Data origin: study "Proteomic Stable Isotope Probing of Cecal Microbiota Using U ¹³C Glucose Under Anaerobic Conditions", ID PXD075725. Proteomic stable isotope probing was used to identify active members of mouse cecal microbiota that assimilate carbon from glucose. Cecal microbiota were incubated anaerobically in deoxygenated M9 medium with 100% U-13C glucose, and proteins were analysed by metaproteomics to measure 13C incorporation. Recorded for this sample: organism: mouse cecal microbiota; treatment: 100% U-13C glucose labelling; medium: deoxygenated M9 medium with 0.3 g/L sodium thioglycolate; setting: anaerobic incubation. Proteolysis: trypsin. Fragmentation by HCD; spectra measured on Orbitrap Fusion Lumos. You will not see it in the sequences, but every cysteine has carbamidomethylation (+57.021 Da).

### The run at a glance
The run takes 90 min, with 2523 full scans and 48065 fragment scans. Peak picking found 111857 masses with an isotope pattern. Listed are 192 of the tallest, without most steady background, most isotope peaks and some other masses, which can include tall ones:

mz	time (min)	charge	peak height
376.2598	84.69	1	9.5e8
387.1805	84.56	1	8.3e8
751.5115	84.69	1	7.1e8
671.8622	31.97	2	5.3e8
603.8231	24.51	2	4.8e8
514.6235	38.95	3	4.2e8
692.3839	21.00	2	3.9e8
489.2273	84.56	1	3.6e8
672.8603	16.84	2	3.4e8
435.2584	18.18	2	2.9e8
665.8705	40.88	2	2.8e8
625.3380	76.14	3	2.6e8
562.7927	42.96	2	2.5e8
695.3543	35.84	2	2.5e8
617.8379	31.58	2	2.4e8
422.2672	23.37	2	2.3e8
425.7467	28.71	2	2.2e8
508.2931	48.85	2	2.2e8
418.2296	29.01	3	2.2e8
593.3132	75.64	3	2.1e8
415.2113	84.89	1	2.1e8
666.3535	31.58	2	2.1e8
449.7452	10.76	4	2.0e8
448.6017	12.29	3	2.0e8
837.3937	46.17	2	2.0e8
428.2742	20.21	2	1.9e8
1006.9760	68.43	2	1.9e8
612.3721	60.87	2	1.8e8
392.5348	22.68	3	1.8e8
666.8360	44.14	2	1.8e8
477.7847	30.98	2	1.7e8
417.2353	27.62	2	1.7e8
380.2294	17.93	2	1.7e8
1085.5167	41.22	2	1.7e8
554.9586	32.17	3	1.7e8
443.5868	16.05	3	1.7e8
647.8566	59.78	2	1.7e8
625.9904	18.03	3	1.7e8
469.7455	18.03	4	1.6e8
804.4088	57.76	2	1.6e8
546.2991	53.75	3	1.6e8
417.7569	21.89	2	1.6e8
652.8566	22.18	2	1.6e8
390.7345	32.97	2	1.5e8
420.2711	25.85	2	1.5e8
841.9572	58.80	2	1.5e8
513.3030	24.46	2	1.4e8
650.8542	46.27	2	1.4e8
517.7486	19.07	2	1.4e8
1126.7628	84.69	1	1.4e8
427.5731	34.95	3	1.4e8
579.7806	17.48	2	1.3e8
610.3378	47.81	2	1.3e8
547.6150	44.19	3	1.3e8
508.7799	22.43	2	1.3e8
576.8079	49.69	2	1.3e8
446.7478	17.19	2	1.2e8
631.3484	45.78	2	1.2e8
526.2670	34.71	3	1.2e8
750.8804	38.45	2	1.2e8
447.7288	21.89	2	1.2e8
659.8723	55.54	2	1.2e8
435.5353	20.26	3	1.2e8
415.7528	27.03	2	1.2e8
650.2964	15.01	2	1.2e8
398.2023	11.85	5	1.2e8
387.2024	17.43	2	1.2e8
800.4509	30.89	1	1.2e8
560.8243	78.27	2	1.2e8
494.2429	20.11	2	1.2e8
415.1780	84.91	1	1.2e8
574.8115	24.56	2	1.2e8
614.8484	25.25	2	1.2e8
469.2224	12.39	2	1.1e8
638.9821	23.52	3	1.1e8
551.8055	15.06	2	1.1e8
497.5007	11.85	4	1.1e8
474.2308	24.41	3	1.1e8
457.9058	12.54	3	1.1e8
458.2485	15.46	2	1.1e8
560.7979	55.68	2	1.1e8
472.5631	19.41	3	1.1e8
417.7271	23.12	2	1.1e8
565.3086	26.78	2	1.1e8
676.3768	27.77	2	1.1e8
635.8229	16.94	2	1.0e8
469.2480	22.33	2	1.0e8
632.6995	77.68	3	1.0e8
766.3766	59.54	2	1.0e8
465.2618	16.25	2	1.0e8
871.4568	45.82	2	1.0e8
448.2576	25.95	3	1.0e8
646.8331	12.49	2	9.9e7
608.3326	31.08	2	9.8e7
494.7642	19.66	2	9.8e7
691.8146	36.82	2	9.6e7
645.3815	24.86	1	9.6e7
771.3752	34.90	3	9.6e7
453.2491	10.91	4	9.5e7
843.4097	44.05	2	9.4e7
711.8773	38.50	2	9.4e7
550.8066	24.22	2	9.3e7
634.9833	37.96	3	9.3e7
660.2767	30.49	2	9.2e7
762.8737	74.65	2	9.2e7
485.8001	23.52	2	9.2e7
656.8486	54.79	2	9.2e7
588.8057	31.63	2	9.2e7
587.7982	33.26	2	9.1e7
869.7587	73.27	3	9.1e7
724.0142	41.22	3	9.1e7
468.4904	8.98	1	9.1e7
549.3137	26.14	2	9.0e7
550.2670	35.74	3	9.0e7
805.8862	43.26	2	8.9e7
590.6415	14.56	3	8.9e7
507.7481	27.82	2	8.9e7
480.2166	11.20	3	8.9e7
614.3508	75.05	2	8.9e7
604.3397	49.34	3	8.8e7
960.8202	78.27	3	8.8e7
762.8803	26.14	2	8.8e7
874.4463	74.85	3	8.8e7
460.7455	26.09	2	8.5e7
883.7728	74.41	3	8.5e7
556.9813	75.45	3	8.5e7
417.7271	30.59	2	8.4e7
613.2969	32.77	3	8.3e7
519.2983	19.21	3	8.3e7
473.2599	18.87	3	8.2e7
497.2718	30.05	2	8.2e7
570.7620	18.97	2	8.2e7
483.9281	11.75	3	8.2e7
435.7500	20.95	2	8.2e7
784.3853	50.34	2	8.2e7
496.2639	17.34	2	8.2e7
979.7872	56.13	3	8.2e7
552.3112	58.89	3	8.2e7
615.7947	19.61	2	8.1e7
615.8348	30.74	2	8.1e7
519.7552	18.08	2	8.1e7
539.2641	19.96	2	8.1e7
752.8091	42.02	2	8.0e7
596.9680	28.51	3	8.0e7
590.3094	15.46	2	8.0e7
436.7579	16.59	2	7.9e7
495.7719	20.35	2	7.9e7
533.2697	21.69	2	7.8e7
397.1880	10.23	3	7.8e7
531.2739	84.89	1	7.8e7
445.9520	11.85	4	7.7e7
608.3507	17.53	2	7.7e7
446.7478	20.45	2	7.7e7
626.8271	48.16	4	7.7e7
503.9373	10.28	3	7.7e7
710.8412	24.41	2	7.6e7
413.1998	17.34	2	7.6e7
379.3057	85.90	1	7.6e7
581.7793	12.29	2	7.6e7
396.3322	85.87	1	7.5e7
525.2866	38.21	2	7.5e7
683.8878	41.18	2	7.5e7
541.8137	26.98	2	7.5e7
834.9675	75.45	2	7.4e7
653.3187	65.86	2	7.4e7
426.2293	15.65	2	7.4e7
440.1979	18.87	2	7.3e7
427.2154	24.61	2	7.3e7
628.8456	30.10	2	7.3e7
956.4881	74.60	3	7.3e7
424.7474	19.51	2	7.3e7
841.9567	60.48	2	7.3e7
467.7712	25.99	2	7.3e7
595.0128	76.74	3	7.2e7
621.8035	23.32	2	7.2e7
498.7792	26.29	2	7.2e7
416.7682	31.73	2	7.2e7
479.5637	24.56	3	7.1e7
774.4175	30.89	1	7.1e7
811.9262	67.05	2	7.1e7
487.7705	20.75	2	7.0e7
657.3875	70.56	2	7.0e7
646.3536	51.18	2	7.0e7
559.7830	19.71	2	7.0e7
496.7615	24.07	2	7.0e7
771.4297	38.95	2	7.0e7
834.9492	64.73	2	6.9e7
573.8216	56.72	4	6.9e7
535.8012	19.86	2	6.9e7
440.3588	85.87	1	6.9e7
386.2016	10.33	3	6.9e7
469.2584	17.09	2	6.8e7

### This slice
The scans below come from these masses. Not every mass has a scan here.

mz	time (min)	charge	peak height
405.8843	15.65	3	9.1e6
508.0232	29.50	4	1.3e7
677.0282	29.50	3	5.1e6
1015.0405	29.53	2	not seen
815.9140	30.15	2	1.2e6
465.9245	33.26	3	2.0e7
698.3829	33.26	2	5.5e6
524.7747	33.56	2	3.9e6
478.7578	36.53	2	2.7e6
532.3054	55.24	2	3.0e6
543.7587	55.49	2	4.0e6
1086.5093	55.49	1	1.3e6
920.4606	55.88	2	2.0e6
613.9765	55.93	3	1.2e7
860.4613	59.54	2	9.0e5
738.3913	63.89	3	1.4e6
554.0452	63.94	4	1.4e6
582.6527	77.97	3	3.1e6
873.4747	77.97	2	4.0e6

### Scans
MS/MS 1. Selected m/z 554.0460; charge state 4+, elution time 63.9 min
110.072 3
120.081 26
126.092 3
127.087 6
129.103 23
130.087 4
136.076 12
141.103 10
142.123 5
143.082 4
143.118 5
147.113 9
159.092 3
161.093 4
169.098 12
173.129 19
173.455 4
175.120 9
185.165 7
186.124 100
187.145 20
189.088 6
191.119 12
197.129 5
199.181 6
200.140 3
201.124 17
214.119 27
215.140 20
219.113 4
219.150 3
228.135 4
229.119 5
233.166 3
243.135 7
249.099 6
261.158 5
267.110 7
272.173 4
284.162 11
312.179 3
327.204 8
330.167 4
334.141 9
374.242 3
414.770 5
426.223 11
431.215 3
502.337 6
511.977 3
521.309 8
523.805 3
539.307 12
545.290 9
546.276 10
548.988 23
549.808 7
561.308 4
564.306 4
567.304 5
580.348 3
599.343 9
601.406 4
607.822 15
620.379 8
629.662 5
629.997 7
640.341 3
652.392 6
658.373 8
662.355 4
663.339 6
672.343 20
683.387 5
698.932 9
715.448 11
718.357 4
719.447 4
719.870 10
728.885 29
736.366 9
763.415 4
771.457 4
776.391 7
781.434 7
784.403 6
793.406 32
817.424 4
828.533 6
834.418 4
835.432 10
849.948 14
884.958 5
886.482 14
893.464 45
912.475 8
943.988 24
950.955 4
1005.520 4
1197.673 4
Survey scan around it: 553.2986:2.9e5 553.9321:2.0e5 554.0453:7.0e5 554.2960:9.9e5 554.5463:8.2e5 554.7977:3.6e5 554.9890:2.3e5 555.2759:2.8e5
Likeliest peptide: NVITSLELESSKMEIINHR
Confidence in the match: high, 99%
Other contenders: none close
Fragment ions: 175.120 [y1], 312.179 [y2], 426.223 [y3], 539.307 [y4], 652.392 [y5], 781.434 [y6], 912.475 [y7], 564.306 [y9^2+], 607.822 [y10^2+], 672.343 [y11^2+], 728.885 [y12^2+], 793.406 [y13^2+], 849.948 [y14^2+], 893.464 [y15^2+], 943.988 [y16^2+], 629.662 [y16^3+], 214.119 [b2], 327.204 [b3], 663.339 [y11-H2O^2+], 784.403 [y13-H2O^2+], 884.958 [y15-NH3^2+], 186.124 [a2], 161.093 [int(TS-CO)], 173.129 [int(SL-CO)], 187.145 [int(IT-CO)], 189.088 [int(TS)], 197.129 [int(IT-H2O)], 200.140 [int(IN-CO)], 201.124 [int(SL)], 215.140 [int(IT)], 228.135 [int(IN)], 243.135 [int(LE)], 330.167 [int(SLE)], 431.215 [int(TSLE)], 110.072 [H immonium], 629.997 [y16^3+ isotope]

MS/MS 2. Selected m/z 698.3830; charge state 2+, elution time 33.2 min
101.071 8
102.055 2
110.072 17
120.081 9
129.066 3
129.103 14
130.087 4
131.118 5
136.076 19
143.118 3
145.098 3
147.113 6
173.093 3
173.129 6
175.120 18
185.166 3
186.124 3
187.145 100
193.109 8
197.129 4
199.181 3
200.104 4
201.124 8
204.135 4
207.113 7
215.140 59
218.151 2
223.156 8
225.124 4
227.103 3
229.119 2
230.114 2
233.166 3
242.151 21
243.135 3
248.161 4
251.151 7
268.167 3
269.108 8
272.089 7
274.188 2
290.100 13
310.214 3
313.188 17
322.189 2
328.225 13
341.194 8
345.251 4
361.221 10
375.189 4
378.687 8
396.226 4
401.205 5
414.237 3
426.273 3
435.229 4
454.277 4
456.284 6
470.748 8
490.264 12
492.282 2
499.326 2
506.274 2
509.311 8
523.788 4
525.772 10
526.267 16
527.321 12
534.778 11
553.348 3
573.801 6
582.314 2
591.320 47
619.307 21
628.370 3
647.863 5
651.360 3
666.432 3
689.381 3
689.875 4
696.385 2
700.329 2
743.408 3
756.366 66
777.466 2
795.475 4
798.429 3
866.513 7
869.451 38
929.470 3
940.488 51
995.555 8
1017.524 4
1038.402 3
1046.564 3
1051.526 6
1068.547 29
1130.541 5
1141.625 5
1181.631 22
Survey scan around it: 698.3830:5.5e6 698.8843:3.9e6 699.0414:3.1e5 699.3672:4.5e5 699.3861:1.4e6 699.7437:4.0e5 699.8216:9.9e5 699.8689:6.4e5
Likeliest peptide: TILQAIHEESVR
Confidence in the match: high, 99%
Other contenders: none close
Fragment ions: 175.120 [y1], 274.188 [y2], 361.221 [y3], 490.264 [y4], 619.307 [y5], 756.366 [y6], 378.687 [y6^2+], 869.451 [y7], 435.229 [y7^2+], 940.488 [y8], 470.748 [y8^2+], 1068.547 [y9], 534.778 [y9^2+], 1181.631 [y10], 591.320 [y10^2+], 647.863 [y11^2+], 215.140 [b2], 328.225 [b3], 456.284 [b4], 527.321 [b5], 777.466 [b7], 1051.526 [y9-NH3], 525.772 [y9-H2O^2+], 526.267 [y9-NH3^2+], 582.314 [y10-H2O^2+], 197.129 [b2-H2O], 310.214 [b3-H2O], 509.311 [b5-H2O], 187.145 [a2], 499.326 [a5], 689.381 [precursor-H2O^2+], 689.875 [precursor-NH3^2+], 200.104 [int(QA)], 223.156 [int(IH-CO)], 242.151 [int(LQ)], 251.151 [int(IH)], 313.188 [int(LQA)], 322.189 [int(AIH)], 426.273 [int(ILQA)], 101.071 [Q immonium], 102.055 [E immonium], 110.072 [H immonium]
Another precursor seems to contribute: SSDIEAELVIHGK, charge 2, m/z 699.37; its peaks: 147.113 [y1], 204.135 [y2], 290.100 [b3], 341.194 [y3], 454.277 [y4], 553.348 [y5], 666.432 [y6], 795.475 [y7], 866.513 [y8], 995.555 [y9]

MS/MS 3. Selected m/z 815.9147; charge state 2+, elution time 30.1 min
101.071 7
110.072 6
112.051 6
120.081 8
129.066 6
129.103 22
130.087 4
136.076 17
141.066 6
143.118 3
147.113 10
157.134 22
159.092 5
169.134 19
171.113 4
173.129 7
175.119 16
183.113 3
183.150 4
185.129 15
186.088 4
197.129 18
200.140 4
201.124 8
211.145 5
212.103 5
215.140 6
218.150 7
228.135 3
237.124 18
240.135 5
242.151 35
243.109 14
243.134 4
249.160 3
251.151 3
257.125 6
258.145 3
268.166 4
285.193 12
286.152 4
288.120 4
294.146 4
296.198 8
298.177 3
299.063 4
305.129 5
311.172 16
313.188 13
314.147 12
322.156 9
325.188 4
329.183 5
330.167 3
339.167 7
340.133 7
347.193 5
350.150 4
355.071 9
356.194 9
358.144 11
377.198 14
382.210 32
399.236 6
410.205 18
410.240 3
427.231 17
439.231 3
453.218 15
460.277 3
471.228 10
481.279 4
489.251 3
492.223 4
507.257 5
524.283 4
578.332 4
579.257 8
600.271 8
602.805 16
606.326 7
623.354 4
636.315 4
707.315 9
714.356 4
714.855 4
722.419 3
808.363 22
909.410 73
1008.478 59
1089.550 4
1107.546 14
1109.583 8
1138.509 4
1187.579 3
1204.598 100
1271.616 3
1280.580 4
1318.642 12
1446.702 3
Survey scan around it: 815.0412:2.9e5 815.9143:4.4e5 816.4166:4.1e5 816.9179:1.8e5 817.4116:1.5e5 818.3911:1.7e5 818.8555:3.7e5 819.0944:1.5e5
Likeliest peptide: ALGANPVVTTQSDMAR
Confidence in the match: high, 99%
Other contenders: none close
Fragment ions: 175.119 [y1], 377.198 [y3], 492.223 [y4], 579.257 [y5], 707.315 [y6], 808.363 [y7], 909.410 [y8], 1008.478 [y9], 1107.546 [y10], 1204.598 [y11], 602.805 [y11^2+], 1318.642 [y12], 1446.702 [y14], 185.129 [b2], 242.151 [b3], 313.188 [b4], 427.231 [b5], 524.283 [b6], 623.354 [b7], 722.419 [b8], 1187.579 [y11-NH3], 714.855 [y14-H2O^2+], 410.205 [b5-NH3], 507.257 [b6-NH3], 606.326 [b7-NH3], 157.134 [a2], 285.193 [a4], 399.236 [a5], 129.066 [int(GA)], 143.118 [int(LG-CO)], 169.134 [int(PV-CO)], 171.113 [int(LG)], 173.129 [int(VT-CO)], 183.113 [int(VT-H2O)], 186.088 [int(AN)], 197.129 [int(PV)], 201.124 [int(VT)], 212.103 [int(NP)], 243.109 [int(GAN)], 296.198 [int(PVV)], 311.172 [int(NPV)], 356.194 [int(LGAN)], 382.210 [int(ANPV)], 410.240 [int(NPVV)], 101.071 [Q immonium]

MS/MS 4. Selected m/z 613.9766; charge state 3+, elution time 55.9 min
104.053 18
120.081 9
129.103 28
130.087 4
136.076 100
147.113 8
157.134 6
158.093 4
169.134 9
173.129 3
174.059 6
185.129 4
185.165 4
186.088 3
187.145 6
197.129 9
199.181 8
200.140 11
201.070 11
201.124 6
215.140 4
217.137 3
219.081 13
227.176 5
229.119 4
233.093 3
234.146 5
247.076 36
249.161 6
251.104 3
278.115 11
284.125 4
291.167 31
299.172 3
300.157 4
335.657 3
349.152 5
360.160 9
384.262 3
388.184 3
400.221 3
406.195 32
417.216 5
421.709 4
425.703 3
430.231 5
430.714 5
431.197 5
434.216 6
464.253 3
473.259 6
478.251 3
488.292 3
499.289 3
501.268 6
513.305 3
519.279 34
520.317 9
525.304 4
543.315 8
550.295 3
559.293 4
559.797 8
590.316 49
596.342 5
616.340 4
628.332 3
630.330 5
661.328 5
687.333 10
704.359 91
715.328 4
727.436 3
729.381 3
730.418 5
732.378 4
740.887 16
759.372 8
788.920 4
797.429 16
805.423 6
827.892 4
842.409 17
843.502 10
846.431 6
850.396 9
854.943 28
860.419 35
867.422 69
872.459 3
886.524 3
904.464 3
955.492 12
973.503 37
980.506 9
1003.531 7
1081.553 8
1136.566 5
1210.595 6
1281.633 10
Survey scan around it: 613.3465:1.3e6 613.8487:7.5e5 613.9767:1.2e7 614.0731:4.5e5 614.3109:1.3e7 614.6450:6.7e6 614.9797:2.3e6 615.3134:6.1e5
Likeliest peptide: MDIAKAETLYNAIDGSK
Confidence in the match: high, 99%
Other contenders: none close
Fragment ions: 147.113 [y1], 234.146 [y2], 291.167 [y3], 406.195 [y4], 519.279 [y5], 590.316 [y6], 704.359 [y7], 867.422 [y8], 434.216 [y8^2+], 980.506 [y9], 1081.553 [y10], 1210.595 [y11], 1281.633 [y12], 740.887 [y14^2+], 797.429 [y15^2+], 854.943 [y16^2+], 247.076 [b2], 360.160 [b3], 431.197 [b4], 559.293 [b5], 630.330 [b6], 759.372 [b7], 860.419 [b8], 430.714 [b8^2+], 973.503 [b9], 1136.566 [b10], 661.328 [b12^2+], 129.103 [y1-H2O], 130.087 [y1-NH3], 388.184 [y4-H2O], 501.268 [y5-H2O], 687.333 [y7-NH3], 850.396 [y8-NH3], 425.703 [y8-NH3^2+], 732.378 [y14-NH3^2+], 788.920 [y15-NH3^2+], 846.431 [y16-NH3^2+], 842.409 [b8-H2O], 421.709 [b8-H2O^2+], 955.492 [b9-H2O], 478.251 [b9-H2O^2+], 219.081 [a2], 157.134 [int(IA-CO)], 158.093 [int(NA-CO)], 185.129 [int(IA)], 186.088 [int(NA)], 187.145 [int(TL-CO)], 197.129 [int(TL-H2O)], 200.140 [int(AK)], 201.124 [int(DI-CO)], 215.140 [int(TL)], 229.119 [int(DI)], 278.115 [int(YN)], 299.172 [int(NAI)], 300.157 [int(DIA)], 349.152 [int(YNA)], 384.262 [int(IAKA)], 400.221 [int(AKAE)], 430.231 [int(KAET)], 104.053 [M immonium], 136.076 [Y immonium]

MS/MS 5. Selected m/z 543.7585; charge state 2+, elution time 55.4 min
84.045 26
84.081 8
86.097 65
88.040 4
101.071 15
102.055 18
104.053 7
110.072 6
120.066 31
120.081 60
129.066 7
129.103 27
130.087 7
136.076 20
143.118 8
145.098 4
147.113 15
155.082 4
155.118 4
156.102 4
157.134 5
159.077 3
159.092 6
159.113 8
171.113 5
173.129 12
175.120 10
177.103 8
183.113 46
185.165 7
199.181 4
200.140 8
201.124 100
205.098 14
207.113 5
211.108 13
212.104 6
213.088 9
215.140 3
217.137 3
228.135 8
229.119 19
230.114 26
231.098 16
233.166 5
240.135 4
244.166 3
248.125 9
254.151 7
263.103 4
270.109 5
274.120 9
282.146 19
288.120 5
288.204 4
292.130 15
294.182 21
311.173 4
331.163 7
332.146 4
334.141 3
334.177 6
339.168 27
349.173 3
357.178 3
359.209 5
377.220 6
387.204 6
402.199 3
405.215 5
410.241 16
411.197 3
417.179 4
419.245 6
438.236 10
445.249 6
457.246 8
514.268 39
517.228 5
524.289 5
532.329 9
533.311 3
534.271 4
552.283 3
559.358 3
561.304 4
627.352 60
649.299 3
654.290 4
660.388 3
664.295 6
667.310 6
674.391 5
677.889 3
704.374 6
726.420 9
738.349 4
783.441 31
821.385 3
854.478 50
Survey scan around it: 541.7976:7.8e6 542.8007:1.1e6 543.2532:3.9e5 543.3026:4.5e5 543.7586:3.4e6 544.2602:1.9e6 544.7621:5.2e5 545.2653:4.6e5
Likeliest peptide: FGSLFDATQT
Confidence in the match: high, 99%
Other contenders: none close
Fragment ions: 120.066 [y1], 248.125 [y2], 349.173 [y3], 205.098 [b2], 292.130 [b3], 405.215 [b4], 552.283 [b5], 667.310 [b6], 738.349 [b7], 102.055 [y1-H2O], 230.114 [y2-H2O], 231.098 [y2-NH3], 331.163 [y3-H2O], 332.146 [y3-NH3], 402.199 [y4-H2O], 517.228 [y5-H2O], 664.295 [y6-H2O], 274.120 [b3-H2O], 387.204 [b4-H2O], 534.271 [b5-H2O], 649.299 [b6-H2O], 821.385 [b8-H2O], 177.103 [a2], 377.220 [a4], 524.289 [a5], 270.109 [int(DAT-H2O)], 288.120 [int(DAT)], 334.141 [int(FDA)], 84.045 [Q-NH3 immonium], 86.097 [L/I immonium], 88.040 [D immonium], 101.071 [Q immonium], 120.081 [F immonium]

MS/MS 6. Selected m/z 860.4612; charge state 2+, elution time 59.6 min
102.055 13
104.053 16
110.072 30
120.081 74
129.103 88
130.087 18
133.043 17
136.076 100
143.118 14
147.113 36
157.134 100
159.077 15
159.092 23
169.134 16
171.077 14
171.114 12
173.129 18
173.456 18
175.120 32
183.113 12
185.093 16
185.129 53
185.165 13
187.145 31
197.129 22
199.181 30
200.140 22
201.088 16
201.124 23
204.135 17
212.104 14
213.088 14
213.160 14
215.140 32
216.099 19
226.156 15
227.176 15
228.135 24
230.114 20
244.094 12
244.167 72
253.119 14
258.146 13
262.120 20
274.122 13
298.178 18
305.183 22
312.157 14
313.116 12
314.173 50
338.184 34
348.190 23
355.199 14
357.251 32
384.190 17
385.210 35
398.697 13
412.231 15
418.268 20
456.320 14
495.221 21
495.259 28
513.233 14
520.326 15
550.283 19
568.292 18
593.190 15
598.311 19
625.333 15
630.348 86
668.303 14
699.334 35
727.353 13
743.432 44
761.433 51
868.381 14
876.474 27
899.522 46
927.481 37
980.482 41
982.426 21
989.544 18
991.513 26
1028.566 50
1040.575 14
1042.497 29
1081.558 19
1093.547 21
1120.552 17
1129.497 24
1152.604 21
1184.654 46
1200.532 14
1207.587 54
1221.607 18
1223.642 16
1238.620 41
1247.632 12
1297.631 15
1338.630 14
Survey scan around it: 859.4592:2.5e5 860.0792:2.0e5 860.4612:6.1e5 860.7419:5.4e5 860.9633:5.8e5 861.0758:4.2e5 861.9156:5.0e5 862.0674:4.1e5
Likeliest peptide: ITTGYGVEGVLPDISAK
Confidence in the match: high, 99%
Other contenders: none close
Fragment ions: 147.113 [y1], 305.183 [y3], 418.268 [y4], 630.348 [y6], 743.432 [y7], 899.522 [y9], 1028.566 [y10], 1184.654 [y12], 215.140 [b2], 129.103 [y1-H2O], 130.087 [y1-NH3], 200.140 [y2-H2O], 201.124 [y2-NH3], 197.129 [b2-H2O], 298.178 [b3-H2O], 355.199 [b4-H2O], 187.145 [a2], 385.210 [int(VEGV)], 102.055 [E immonium], 136.076 [Y immonium]

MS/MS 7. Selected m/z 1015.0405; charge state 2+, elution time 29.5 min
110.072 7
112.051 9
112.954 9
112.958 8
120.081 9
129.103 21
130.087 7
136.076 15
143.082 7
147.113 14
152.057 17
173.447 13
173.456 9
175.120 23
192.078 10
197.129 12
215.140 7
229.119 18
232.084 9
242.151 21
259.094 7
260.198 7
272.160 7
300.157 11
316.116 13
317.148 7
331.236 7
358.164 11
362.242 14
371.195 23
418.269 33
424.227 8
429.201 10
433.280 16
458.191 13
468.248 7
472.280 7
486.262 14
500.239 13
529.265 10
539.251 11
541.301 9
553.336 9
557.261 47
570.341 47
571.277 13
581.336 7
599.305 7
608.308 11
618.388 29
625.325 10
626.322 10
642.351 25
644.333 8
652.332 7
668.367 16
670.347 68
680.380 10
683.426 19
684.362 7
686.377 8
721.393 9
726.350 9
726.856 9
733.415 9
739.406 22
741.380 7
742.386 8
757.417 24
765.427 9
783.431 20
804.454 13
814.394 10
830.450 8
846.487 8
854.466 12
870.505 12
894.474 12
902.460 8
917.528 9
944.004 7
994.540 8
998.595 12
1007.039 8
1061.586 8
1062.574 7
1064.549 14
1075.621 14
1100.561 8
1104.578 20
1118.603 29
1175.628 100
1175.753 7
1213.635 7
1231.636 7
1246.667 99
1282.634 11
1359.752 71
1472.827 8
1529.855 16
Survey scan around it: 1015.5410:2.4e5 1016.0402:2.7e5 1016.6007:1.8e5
Likeliest peptide: AAVEEGIIAGGGSAYIHASKK
Confidence in the match: high, 99%
Other contenders: none close
Fragment ions: 147.113 [y1], 362.242 [y3], 433.280 [y4], 570.341 [y5], 683.426 [y6], 846.487 [y7], 917.528 [y8], 1061.586 [y10], 1118.603 [y11], 1175.628 [y12], 1246.667 [y13], 1359.752 [y14], 680.380 [y14^2+], 1472.827 [y15], 1529.855 [y16], 765.427 [y16^2+], 894.474 [y18^2+], 944.004 [y19^2+], 143.082 [b2], 242.151 [b3], 371.195 [b4], 500.239 [b5], 557.261 [b6], 670.347 [b7], 783.431 [b8], 854.466 [b9], 129.103 [y1-H2O], 130.087 [y1-NH3], 539.251 [b6-H2O], 652.332 [b7-H2O], 529.265 [a6], 642.351 [a7], 229.119 [int(VE)], 259.094 [int(EE)], 300.157 [int(AVE)], 316.116 [int(EEG)], 358.164 [int(VEE)], 429.201 [int(AVEE)], 110.072 [H immonium], 136.076 [Y immonium]

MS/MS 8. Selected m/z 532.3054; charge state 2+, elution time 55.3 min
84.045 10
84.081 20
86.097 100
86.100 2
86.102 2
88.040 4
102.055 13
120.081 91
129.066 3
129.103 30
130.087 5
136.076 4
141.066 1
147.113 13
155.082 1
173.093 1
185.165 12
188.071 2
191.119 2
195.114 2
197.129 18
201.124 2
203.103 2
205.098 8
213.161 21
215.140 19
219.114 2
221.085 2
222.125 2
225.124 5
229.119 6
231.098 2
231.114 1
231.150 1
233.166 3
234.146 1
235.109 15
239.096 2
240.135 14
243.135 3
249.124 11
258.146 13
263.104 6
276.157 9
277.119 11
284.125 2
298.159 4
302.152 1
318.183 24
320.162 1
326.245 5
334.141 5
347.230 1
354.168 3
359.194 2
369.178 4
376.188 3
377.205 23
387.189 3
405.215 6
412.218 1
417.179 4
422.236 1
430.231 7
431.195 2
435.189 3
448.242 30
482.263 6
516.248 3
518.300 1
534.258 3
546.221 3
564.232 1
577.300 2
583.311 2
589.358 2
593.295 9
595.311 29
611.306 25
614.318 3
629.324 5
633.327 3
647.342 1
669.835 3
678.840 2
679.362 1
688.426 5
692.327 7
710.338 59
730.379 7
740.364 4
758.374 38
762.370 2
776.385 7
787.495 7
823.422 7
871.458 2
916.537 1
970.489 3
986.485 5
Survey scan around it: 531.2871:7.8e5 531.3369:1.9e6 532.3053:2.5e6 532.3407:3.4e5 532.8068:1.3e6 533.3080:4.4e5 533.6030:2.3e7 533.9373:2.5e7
Likeliest peptide: FEVVEILSK
Confidence in the match: high, 99%
Other contenders: none close
Fragment ions: 147.113 [y1], 234.146 [y2], 347.230 [y3], 589.358 [y5], 688.426 [y6], 787.495 [y7], 916.537 [y8], 277.119 [b2], 376.188 [b3], 129.103 [y1-H2O], 130.087 [y1-NH3], 249.124 [a2], 84.045 [E-H2O immonium], 84.081 [K-NH3 immonium], 86.097 [L/I immonium], 102.055 [E immonium], 120.081 [F immonium]

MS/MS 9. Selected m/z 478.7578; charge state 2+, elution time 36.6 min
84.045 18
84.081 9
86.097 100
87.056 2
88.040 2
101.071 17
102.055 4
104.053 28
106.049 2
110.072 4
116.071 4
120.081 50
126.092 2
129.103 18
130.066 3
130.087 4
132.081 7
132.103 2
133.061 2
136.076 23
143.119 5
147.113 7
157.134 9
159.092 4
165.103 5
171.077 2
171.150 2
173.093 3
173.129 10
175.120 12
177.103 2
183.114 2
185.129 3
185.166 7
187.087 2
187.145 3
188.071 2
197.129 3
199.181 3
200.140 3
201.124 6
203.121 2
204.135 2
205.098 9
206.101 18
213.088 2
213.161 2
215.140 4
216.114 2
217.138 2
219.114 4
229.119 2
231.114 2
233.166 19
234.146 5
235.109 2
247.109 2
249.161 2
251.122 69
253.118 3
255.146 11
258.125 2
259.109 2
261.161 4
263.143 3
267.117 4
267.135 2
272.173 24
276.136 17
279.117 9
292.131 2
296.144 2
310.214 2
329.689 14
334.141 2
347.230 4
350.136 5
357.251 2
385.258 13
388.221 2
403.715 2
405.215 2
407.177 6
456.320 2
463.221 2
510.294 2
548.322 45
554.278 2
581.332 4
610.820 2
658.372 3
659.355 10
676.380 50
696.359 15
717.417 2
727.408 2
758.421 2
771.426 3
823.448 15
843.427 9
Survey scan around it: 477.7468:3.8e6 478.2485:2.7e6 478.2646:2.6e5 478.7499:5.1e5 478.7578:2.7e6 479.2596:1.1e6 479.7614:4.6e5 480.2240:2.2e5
Likeliest peptide: IFDAYLSK
Confidence in the match: high, 99%
Other contenders: none close
Fragment ions: 147.113 [y1], 234.146 [y2], 347.230 [y3], 510.294 [y4], 581.332 [y5], 696.359 [y6], 843.427 [y7], 261.161 [b2], 129.103 [y1-H2O], 130.087 [y1-NH3], 233.166 [a2], 334.141 [int(FDA)], 350.136 [int(DAY)], 463.221 [int(DAYL)], 84.081 [K-NH3 immonium], 86.097 [L/I immonium], 88.040 [D immonium], 120.081 [F immonium], 136.076 [Y immonium]
Another precursor seems to contribute: MFQYLPR, charge 2, m/z 477.75; its peaks: 175.120 [y1], 272.173 [y2], 279.117 [b2], 385.258 [y3], 407.177 [b3], 548.322 [y4], 676.380 [y5], 823.448 [y6]

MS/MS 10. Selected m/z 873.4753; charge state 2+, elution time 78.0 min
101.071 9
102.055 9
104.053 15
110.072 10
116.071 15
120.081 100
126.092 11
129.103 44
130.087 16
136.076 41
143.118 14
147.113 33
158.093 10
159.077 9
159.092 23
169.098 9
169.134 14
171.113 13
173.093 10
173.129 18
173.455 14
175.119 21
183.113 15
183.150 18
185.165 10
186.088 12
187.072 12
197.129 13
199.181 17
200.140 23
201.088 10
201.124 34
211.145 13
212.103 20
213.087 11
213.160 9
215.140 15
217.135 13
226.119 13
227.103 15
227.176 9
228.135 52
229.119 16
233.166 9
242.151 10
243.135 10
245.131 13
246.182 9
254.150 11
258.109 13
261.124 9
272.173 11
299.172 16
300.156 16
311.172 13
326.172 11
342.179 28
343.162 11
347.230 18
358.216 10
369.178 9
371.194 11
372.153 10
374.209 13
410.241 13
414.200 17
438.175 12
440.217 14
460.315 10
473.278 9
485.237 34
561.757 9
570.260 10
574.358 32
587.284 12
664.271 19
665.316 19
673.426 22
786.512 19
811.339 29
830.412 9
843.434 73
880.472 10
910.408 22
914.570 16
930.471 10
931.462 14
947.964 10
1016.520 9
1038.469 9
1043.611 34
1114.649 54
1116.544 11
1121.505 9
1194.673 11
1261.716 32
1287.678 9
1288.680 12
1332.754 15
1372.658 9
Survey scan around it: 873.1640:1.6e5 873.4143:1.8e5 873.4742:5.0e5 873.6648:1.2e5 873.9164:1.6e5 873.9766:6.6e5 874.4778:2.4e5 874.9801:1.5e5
Likeliest peptide: ADLNAFAEQLVNLTVK
Confidence in the match: high, 99%
Other contenders: none close
Fragment ions: 147.113 [y1], 246.182 [y2], 347.230 [y3], 460.315 [y4], 574.358 [y5], 673.426 [y6], 786.512 [y7], 914.570 [y8], 1043.611 [y9], 1114.649 [y10], 1261.716 [y11], 1332.754 [y12], 187.072 [b2], 300.156 [b3], 414.200 [b4], 485.237 [b5], 129.103 [y1-H2O], 130.087 [y1-NH3], 159.077 [a2], 299.172 [int(LNA)], 343.162 [int(DLN)], 371.194 [int(EQL)], 101.071 [Q immonium], 102.055 [E immonium], 120.081 [F immonium]

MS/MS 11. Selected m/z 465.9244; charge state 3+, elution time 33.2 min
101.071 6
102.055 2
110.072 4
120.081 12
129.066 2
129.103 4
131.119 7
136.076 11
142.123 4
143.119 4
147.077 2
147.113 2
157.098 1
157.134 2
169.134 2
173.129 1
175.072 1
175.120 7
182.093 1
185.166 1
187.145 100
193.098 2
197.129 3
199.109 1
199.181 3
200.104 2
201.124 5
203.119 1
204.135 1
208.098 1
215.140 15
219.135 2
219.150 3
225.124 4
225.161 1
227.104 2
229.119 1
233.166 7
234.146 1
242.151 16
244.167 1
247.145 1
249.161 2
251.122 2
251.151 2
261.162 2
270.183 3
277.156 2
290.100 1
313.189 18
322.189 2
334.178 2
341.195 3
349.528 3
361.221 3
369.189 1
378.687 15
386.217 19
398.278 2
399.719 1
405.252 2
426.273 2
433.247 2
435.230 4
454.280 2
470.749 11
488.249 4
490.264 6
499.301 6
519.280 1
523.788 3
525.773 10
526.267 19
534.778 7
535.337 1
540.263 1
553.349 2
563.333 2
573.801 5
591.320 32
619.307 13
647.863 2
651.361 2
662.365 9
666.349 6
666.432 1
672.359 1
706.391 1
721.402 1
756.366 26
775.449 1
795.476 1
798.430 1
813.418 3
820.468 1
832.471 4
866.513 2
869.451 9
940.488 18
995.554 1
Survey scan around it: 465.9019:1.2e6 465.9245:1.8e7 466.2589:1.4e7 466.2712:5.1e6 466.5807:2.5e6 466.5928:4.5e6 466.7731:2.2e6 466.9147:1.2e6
The same neutral mass as scan 2, at another charge and at about the same time. The peaks in common include that scan's y6^2+, y7, y7^2+, y8, y8^2+, y9^2+, y10^2+ and y11^2+.
Likeliest peptide: TILQAIHEESVR
Confidence in the match: high, 99%
Other contenders: none close
Fragment ions: 175.120 [y1], 361.221 [y3], 490.264 [y4], 619.307 [y5], 756.366 [y6], 378.687 [y6^2+], 869.451 [y7], 435.230 [y7^2+], 940.488 [y8], 470.749 [y8^2+], 534.778 [y9^2+], 591.320 [y10^2+], 647.863 [y11^2+], 215.140 [b2], 525.773 [y9-H2O^2+], 526.267 [y9-NH3^2+], 197.129 [b2-H2O], 187.145 [a2], 200.104 [int(QA)], 242.151 [int(LQ)], 251.151 [int(IH)], 313.189 [int(LQA)], 322.189 [int(AIH)], 426.273 [int(ILQA)], 101.071 [Q immonium], 102.055 [E immonium], 110.072 [H immonium]
Another precursor seems to contribute: SSDIEAELVIHGK, charge 3, m/z 466.58; its peaks: 147.113 [y1], 175.072 [b2], 204.135 [y2], 290.100 [b3], 341.195 [y3], 454.280 [y4], 553.349 [y5], 666.432 [y6], 795.476 [y7], 866.513 [y8], 995.554 [y9]

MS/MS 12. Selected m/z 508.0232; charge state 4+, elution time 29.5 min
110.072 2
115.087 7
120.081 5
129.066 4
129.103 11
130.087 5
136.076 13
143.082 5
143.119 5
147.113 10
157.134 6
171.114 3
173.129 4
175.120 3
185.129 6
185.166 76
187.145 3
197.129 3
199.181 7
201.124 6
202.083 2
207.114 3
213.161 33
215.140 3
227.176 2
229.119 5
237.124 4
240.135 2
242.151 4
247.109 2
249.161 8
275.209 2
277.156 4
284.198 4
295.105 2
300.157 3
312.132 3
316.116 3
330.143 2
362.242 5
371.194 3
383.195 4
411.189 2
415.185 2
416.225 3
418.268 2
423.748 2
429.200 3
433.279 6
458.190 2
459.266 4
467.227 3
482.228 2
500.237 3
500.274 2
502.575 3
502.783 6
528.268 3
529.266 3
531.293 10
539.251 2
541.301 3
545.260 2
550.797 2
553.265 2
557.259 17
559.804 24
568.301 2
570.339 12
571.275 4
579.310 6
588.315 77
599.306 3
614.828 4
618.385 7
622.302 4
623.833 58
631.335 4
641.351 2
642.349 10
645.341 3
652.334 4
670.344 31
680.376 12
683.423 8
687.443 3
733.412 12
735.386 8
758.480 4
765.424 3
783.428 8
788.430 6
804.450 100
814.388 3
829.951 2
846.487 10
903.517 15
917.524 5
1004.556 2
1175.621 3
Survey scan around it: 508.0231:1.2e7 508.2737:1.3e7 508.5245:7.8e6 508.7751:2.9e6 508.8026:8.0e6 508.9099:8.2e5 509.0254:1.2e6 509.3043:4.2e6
The same neutral mass as scan 7, at another charge and at about the same time. The peaks in common include scan 7's y4, y5, y6, y7, y8, y12, y14^2+ and y16^2+.
Likeliest peptide: AAVEEGIIAGGGSAYIHASKK
Confidence in the match: high, 99%
Other contenders: none close
Fragment ions: 147.113 [y1], 275.209 [y2], 362.242 [y3], 433.279 [y4], 570.339 [y5], 683.423 [y6], 846.487 [y7], 423.748 [y7^2+], 917.524 [y8], 459.266 [y8^2+], 1004.556 [y9], 502.783 [y9^2+], 531.293 [y10^2+], 559.804 [y11^2+], 1175.621 [y12], 588.315 [y12^2+], 623.833 [y13^2+], 416.225 [y13^3+], 680.376 [y14^2+], 765.424 [y16^2+], 829.951 [y17^2+], 143.082 [b2], 242.151 [b3], 371.194 [b4], 500.237 [b5], 557.259 [b6], 670.344 [b7], 783.428 [b8], 129.103 [y1-H2O], 130.087 [y1-NH3], 277.156 [y5-NH3^2+], 550.797 [y11-H2O^2+], 579.310 [y12-H2O^2+], 614.828 [y13-H2O^2+], 482.228 [b5-H2O], 539.251 [b6-H2O], 652.334 [b7-H2O], 115.087 [a2], 529.266 [a6], 642.349 [a7], 129.066 [int(AG)], 143.119 [int(AV-CO)], 157.134 [int(IA-CO)], 171.114 [int(AV)], 185.129 [int(IA)], 199.181 [int(II-CO)], 201.124 [int(VE-CO)], 202.083 [int(GGS)], 227.176 [int(II)], 229.119 [int(VE)], 284.198 [int(GII)], 300.157 [int(AVE)], 316.116 [int(EEG)], 415.185 [int(VEEG)], 429.200 [int(AVEE)], 110.072 [H immonium], 136.076 [Y immonium]

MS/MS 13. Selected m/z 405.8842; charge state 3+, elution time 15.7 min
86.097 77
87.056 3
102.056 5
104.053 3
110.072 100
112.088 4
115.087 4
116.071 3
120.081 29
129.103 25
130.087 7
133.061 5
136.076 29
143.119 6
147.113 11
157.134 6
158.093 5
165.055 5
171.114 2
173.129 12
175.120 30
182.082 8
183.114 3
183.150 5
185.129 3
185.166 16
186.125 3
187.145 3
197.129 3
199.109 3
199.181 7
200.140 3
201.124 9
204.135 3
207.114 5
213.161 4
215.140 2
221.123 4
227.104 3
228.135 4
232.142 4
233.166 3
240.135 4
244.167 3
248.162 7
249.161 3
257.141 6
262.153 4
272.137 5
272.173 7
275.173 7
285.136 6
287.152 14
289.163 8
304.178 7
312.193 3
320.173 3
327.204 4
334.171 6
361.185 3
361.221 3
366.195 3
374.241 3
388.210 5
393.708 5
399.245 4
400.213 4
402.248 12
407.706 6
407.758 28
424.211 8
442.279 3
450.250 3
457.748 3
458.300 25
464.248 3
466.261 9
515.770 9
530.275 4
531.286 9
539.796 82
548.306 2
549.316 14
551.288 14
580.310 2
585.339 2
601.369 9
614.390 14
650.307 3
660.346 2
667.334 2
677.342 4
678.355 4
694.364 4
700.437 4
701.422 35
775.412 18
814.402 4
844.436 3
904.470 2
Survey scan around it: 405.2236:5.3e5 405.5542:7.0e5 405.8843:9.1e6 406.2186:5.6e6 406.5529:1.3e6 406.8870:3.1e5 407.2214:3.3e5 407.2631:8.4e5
Likeliest peptide: HFRPEFINR
Confidence in the match: medium, 75%
Other contenders: HFRPEFLNR - very low, 25%
Leucine and isoleucine cannot be told apart here.
Fragment ions (top candidate): 175.120 [y1], 289.163 [y2], 402.248 [y3], 549.316 [y4], 678.355 [y5], 775.412 [y6], 388.210 [y6^2+], 466.261 [y7^2+], 539.796 [y8^2+], 285.136 [b2], 221.123 [b3^2+], 667.334 [b5], 334.171 [b5^2+], 814.402 [b6], 407.706 [b6^2+], 464.248 [b7^2+], 158.093 [y1-NH3], 272.137 [y2-NH3], 660.346 [y5-H2O], 457.748 [y7-NH3^2+], 531.286 [y8-NH3^2+], 424.211 [b3-NH3], 650.307 [b5-NH3], 257.141 [a2], 400.213 [precursor-NH3^3+], 199.109 [int(PE-CO)], 200.140 [int(IN-CO)], 227.104 [int(PE)], 228.135 [int(IN)], 304.178 [int(FR)], 530.275 [int(FRPE)], 86.097 [L/I immonium], 87.056 [N immonium], 102.056 [E immonium], 110.072 [H immonium], 112.088 [R-NH3 immonium], 120.081 [F immonium]

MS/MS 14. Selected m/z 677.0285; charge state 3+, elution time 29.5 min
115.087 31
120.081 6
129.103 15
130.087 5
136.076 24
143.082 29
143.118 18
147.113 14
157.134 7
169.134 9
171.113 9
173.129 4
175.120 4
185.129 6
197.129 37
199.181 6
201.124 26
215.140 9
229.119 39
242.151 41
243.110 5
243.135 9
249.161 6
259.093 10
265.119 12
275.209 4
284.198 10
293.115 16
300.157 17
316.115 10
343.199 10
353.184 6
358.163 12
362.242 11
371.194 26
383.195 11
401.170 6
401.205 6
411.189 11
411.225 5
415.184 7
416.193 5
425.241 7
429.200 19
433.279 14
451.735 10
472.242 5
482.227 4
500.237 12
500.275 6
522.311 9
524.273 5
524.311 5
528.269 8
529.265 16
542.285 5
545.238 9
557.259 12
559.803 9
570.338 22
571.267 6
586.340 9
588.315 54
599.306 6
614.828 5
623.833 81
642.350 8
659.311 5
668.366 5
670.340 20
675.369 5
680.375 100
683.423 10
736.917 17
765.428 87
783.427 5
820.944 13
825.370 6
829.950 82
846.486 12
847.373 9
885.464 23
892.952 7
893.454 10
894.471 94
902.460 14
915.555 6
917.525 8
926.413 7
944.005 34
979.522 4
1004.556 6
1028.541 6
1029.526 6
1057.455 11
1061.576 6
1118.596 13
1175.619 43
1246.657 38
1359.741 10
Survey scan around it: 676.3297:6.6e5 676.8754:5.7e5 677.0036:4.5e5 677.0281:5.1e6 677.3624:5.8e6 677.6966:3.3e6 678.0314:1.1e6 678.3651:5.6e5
The same neutral mass as scan 12, in a different charge state and at about the same time. Shared peaks include scan 12's y9, y11^2+, y12, y12^2+, y13^2+, y14^2+, y16^2+ and y17^2+.
Likeliest peptide: AAVEEGIIAGGGSAYIHASKK
Confidence in the match: high, 99%
Other contenders: none close
Fragment ions: 147.113 [y1], 275.209 [y2], 362.242 [y3], 433.279 [y4], 570.338 [y5], 683.423 [y6], 846.486 [y7], 917.525 [y8], 1004.556 [y9], 1061.576 [y10], 1118.596 [y11], 559.803 [y11^2+], 1175.619 [y12], 588.315 [y12^2+], 1246.657 [y13], 623.833 [y13^2+], 1359.741 [y14], 680.375 [y14^2+], 736.917 [y15^2+], 765.428 [y16^2+], 829.950 [y17^2+], 894.471 [y18^2+], 944.005 [y19^2+], 979.522 [y20^2+], 143.082 [b2], 242.151 [b3], 371.194 [b4], 500.237 [b5], 557.259 [b6], 670.340 [b7], 783.427 [b8], 129.103 [y1-H2O], 130.087 [y1-NH3], 614.828 [y13-H2O^2+], 820.944 [y17-H2O^2+], 885.464 [y18-H2O^2+], 353.184 [b4-H2O], 482.227 [b5-H2O], 115.087 [a2], 343.199 [a4], 472.242 [a5], 529.265 [a6], 642.350 [a7], 143.118 [int(AV-CO)], 157.134 [int(IA-CO)], 171.113 [int(AV)], 185.129 [int(IA)], 201.124 [int(VE-CO)], 229.119 [int(VE)], 243.110 [int(AGGG)], 259.093 [int(EE)], 284.198 [int(GII)], 300.157 [int(AVE)], 316.115 [int(EEG)], 358.163 [int(VEE)], 415.184 [int(VEEG)], 429.200 [int(AVEE)], 136.076 [Y immonium]

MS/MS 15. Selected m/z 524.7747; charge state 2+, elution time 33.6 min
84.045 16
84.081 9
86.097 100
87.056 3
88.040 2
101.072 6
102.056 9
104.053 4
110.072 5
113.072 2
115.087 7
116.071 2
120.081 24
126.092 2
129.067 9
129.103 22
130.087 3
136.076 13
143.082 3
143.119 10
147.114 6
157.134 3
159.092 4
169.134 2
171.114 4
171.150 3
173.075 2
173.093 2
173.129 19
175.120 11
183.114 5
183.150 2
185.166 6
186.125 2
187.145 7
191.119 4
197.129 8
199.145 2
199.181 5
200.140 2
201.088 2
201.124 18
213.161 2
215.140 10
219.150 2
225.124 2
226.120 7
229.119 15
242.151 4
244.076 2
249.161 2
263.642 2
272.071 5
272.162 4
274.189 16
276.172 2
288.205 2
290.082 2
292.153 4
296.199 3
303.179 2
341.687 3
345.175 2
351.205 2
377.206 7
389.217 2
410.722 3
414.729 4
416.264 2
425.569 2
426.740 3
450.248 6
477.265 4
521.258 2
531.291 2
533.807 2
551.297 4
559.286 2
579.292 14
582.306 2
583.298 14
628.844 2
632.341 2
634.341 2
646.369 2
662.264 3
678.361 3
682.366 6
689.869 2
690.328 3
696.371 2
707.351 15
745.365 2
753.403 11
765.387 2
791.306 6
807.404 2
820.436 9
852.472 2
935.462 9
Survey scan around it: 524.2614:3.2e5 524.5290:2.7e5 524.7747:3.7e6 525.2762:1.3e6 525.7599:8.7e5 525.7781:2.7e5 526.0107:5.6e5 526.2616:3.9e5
Likeliest peptide: IDIQEFQR
Confidence in the match: high, 99%
Other contenders: none close
Fragment ions: 175.120 [y1], 303.179 [y2], 450.248 [y3], 579.292 [y4], 707.351 [y5], 820.436 [y6], 410.722 [y6^2+], 935.462 [y7], 229.119 [b2], 690.328 [y5-NH3], 345.175 [y5-H2O^2+], 201.124 [a2], 84.045 [E-H2O immonium], 86.097 [L/I immonium], 88.040 [D immonium], 101.072 [Q immonium], 102.056 [E immonium], 120.081 [F immonium]
Another precursor seems to contribute: ECFKDEPQITVAVGHDVR, charge 4, m/z 525.76; its peaks: 274.189 [y2], 290.082 [b2], 389.217 [y3], 583.298 [y5], 682.366 [y6], 753.403 [y7], 852.472 [y8]

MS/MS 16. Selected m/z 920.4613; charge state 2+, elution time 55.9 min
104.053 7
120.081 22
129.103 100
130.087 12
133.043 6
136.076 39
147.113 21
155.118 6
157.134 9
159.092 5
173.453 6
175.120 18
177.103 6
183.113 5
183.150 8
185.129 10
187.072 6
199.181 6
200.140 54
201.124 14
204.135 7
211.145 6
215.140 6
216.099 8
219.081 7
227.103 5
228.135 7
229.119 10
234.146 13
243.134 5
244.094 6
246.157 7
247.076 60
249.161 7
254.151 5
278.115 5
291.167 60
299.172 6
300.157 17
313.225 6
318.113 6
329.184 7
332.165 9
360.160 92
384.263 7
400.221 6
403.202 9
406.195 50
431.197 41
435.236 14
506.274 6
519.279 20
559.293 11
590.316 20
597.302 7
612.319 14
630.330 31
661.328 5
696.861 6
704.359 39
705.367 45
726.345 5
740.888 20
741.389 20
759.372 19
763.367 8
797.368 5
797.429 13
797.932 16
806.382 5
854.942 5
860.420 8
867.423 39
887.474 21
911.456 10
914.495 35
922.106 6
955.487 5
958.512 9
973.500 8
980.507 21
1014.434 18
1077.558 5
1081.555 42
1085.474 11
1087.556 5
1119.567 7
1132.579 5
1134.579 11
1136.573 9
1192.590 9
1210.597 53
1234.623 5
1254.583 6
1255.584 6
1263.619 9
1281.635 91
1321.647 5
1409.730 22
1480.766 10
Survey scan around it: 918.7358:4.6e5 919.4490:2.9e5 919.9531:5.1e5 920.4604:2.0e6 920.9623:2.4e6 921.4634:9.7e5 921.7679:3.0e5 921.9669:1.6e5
The same neutral mass as scan 4, at another charge and at about the same time. Recurring here: scan 4's y8, y9, y10, y11, y12, y14^2+, y15^2+ and y16^2+.
Likeliest peptide: MDIAKAETLYNAIDGSK
Confidence in the match: high, 99%
Other contenders: none close
Fragment ions: 147.113 [y1], 234.146 [y2], 291.167 [y3], 406.195 [y4], 519.279 [y5], 590.316 [y6], 704.359 [y7], 867.423 [y8], 980.507 [y9], 1081.555 [y10], 1210.597 [y11], 1281.635 [y12], 1409.730 [y13], 705.367 [y13^2+], 1480.766 [y14], 740.888 [y14^2+], 797.429 [y15^2+], 854.942 [y16^2+], 247.076 [b2], 360.160 [b3], 431.197 [b4], 559.293 [b5], 630.330 [b6], 759.372 [b7], 860.420 [b8], 973.500 [b9], 1136.573 [b10], 1321.647 [b12], 661.328 [b12^2+], 129.103 [y1-H2O], 130.087 [y1-NH3], 1192.590 [y11-H2O], 1263.619 [y12-H2O], 696.861 [y13-NH3^2+], 612.319 [b6-H2O], 955.487 [b9-H2O], 219.081 [a2], 332.165 [a3], 403.202 [a4], 911.456 [precursor-H2O^2+], 157.134 [int(IA-CO)], 185.129 [int(IA)], 200.140 [int(AK)], 201.124 [int(DI-CO)], 215.140 [int(TL)], 229.119 [int(DI)], 278.115 [int(YN)], 299.172 [int(NAI)], 300.157 [int(DIA)], 313.225 [int(IAK)], 329.184 [int(KAE)], 384.263 [int(IAKA)], 400.221 [int(AKAE)], 104.053 [M immonium], 136.076 [Y immonium], 741.389 [y14^2+ isotope], 797.932 [y15^2+ isotope]

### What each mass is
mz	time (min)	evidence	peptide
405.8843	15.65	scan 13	HFRPEFINR (I or L uncertain)
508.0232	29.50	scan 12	AAVEEGIIAGGGSAYIHASKK
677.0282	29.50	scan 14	AAVEEGIIAGGGSAYIHASKK
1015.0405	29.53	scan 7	AAVEEGIIAGGGSAYIHASKK
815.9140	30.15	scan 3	ALGANPVVTTQSDMAR
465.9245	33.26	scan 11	TILQAIHEESVR
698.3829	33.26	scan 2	TILQAIHEESVR
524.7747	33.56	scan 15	IDIQEFQR
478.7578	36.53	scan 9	IFDAYLSK
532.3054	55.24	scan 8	FEVVEILSK
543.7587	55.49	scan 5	FGSLFDATQT
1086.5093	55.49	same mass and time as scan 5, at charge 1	FGSLFDATQT
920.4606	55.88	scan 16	MDIAKAETLYNAIDGSK
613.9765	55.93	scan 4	MDIAKAETLYNAIDGSK
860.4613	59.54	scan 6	ITTGYGVEGVLPDISAK
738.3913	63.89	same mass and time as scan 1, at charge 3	NVITSLELESSKMEIINHR
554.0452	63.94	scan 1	NVITSLELESSKMEIINHR
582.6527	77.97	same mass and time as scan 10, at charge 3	ADLNAFAEQLVNLTVK
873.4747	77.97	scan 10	ADLNAFAEQLVNLTVK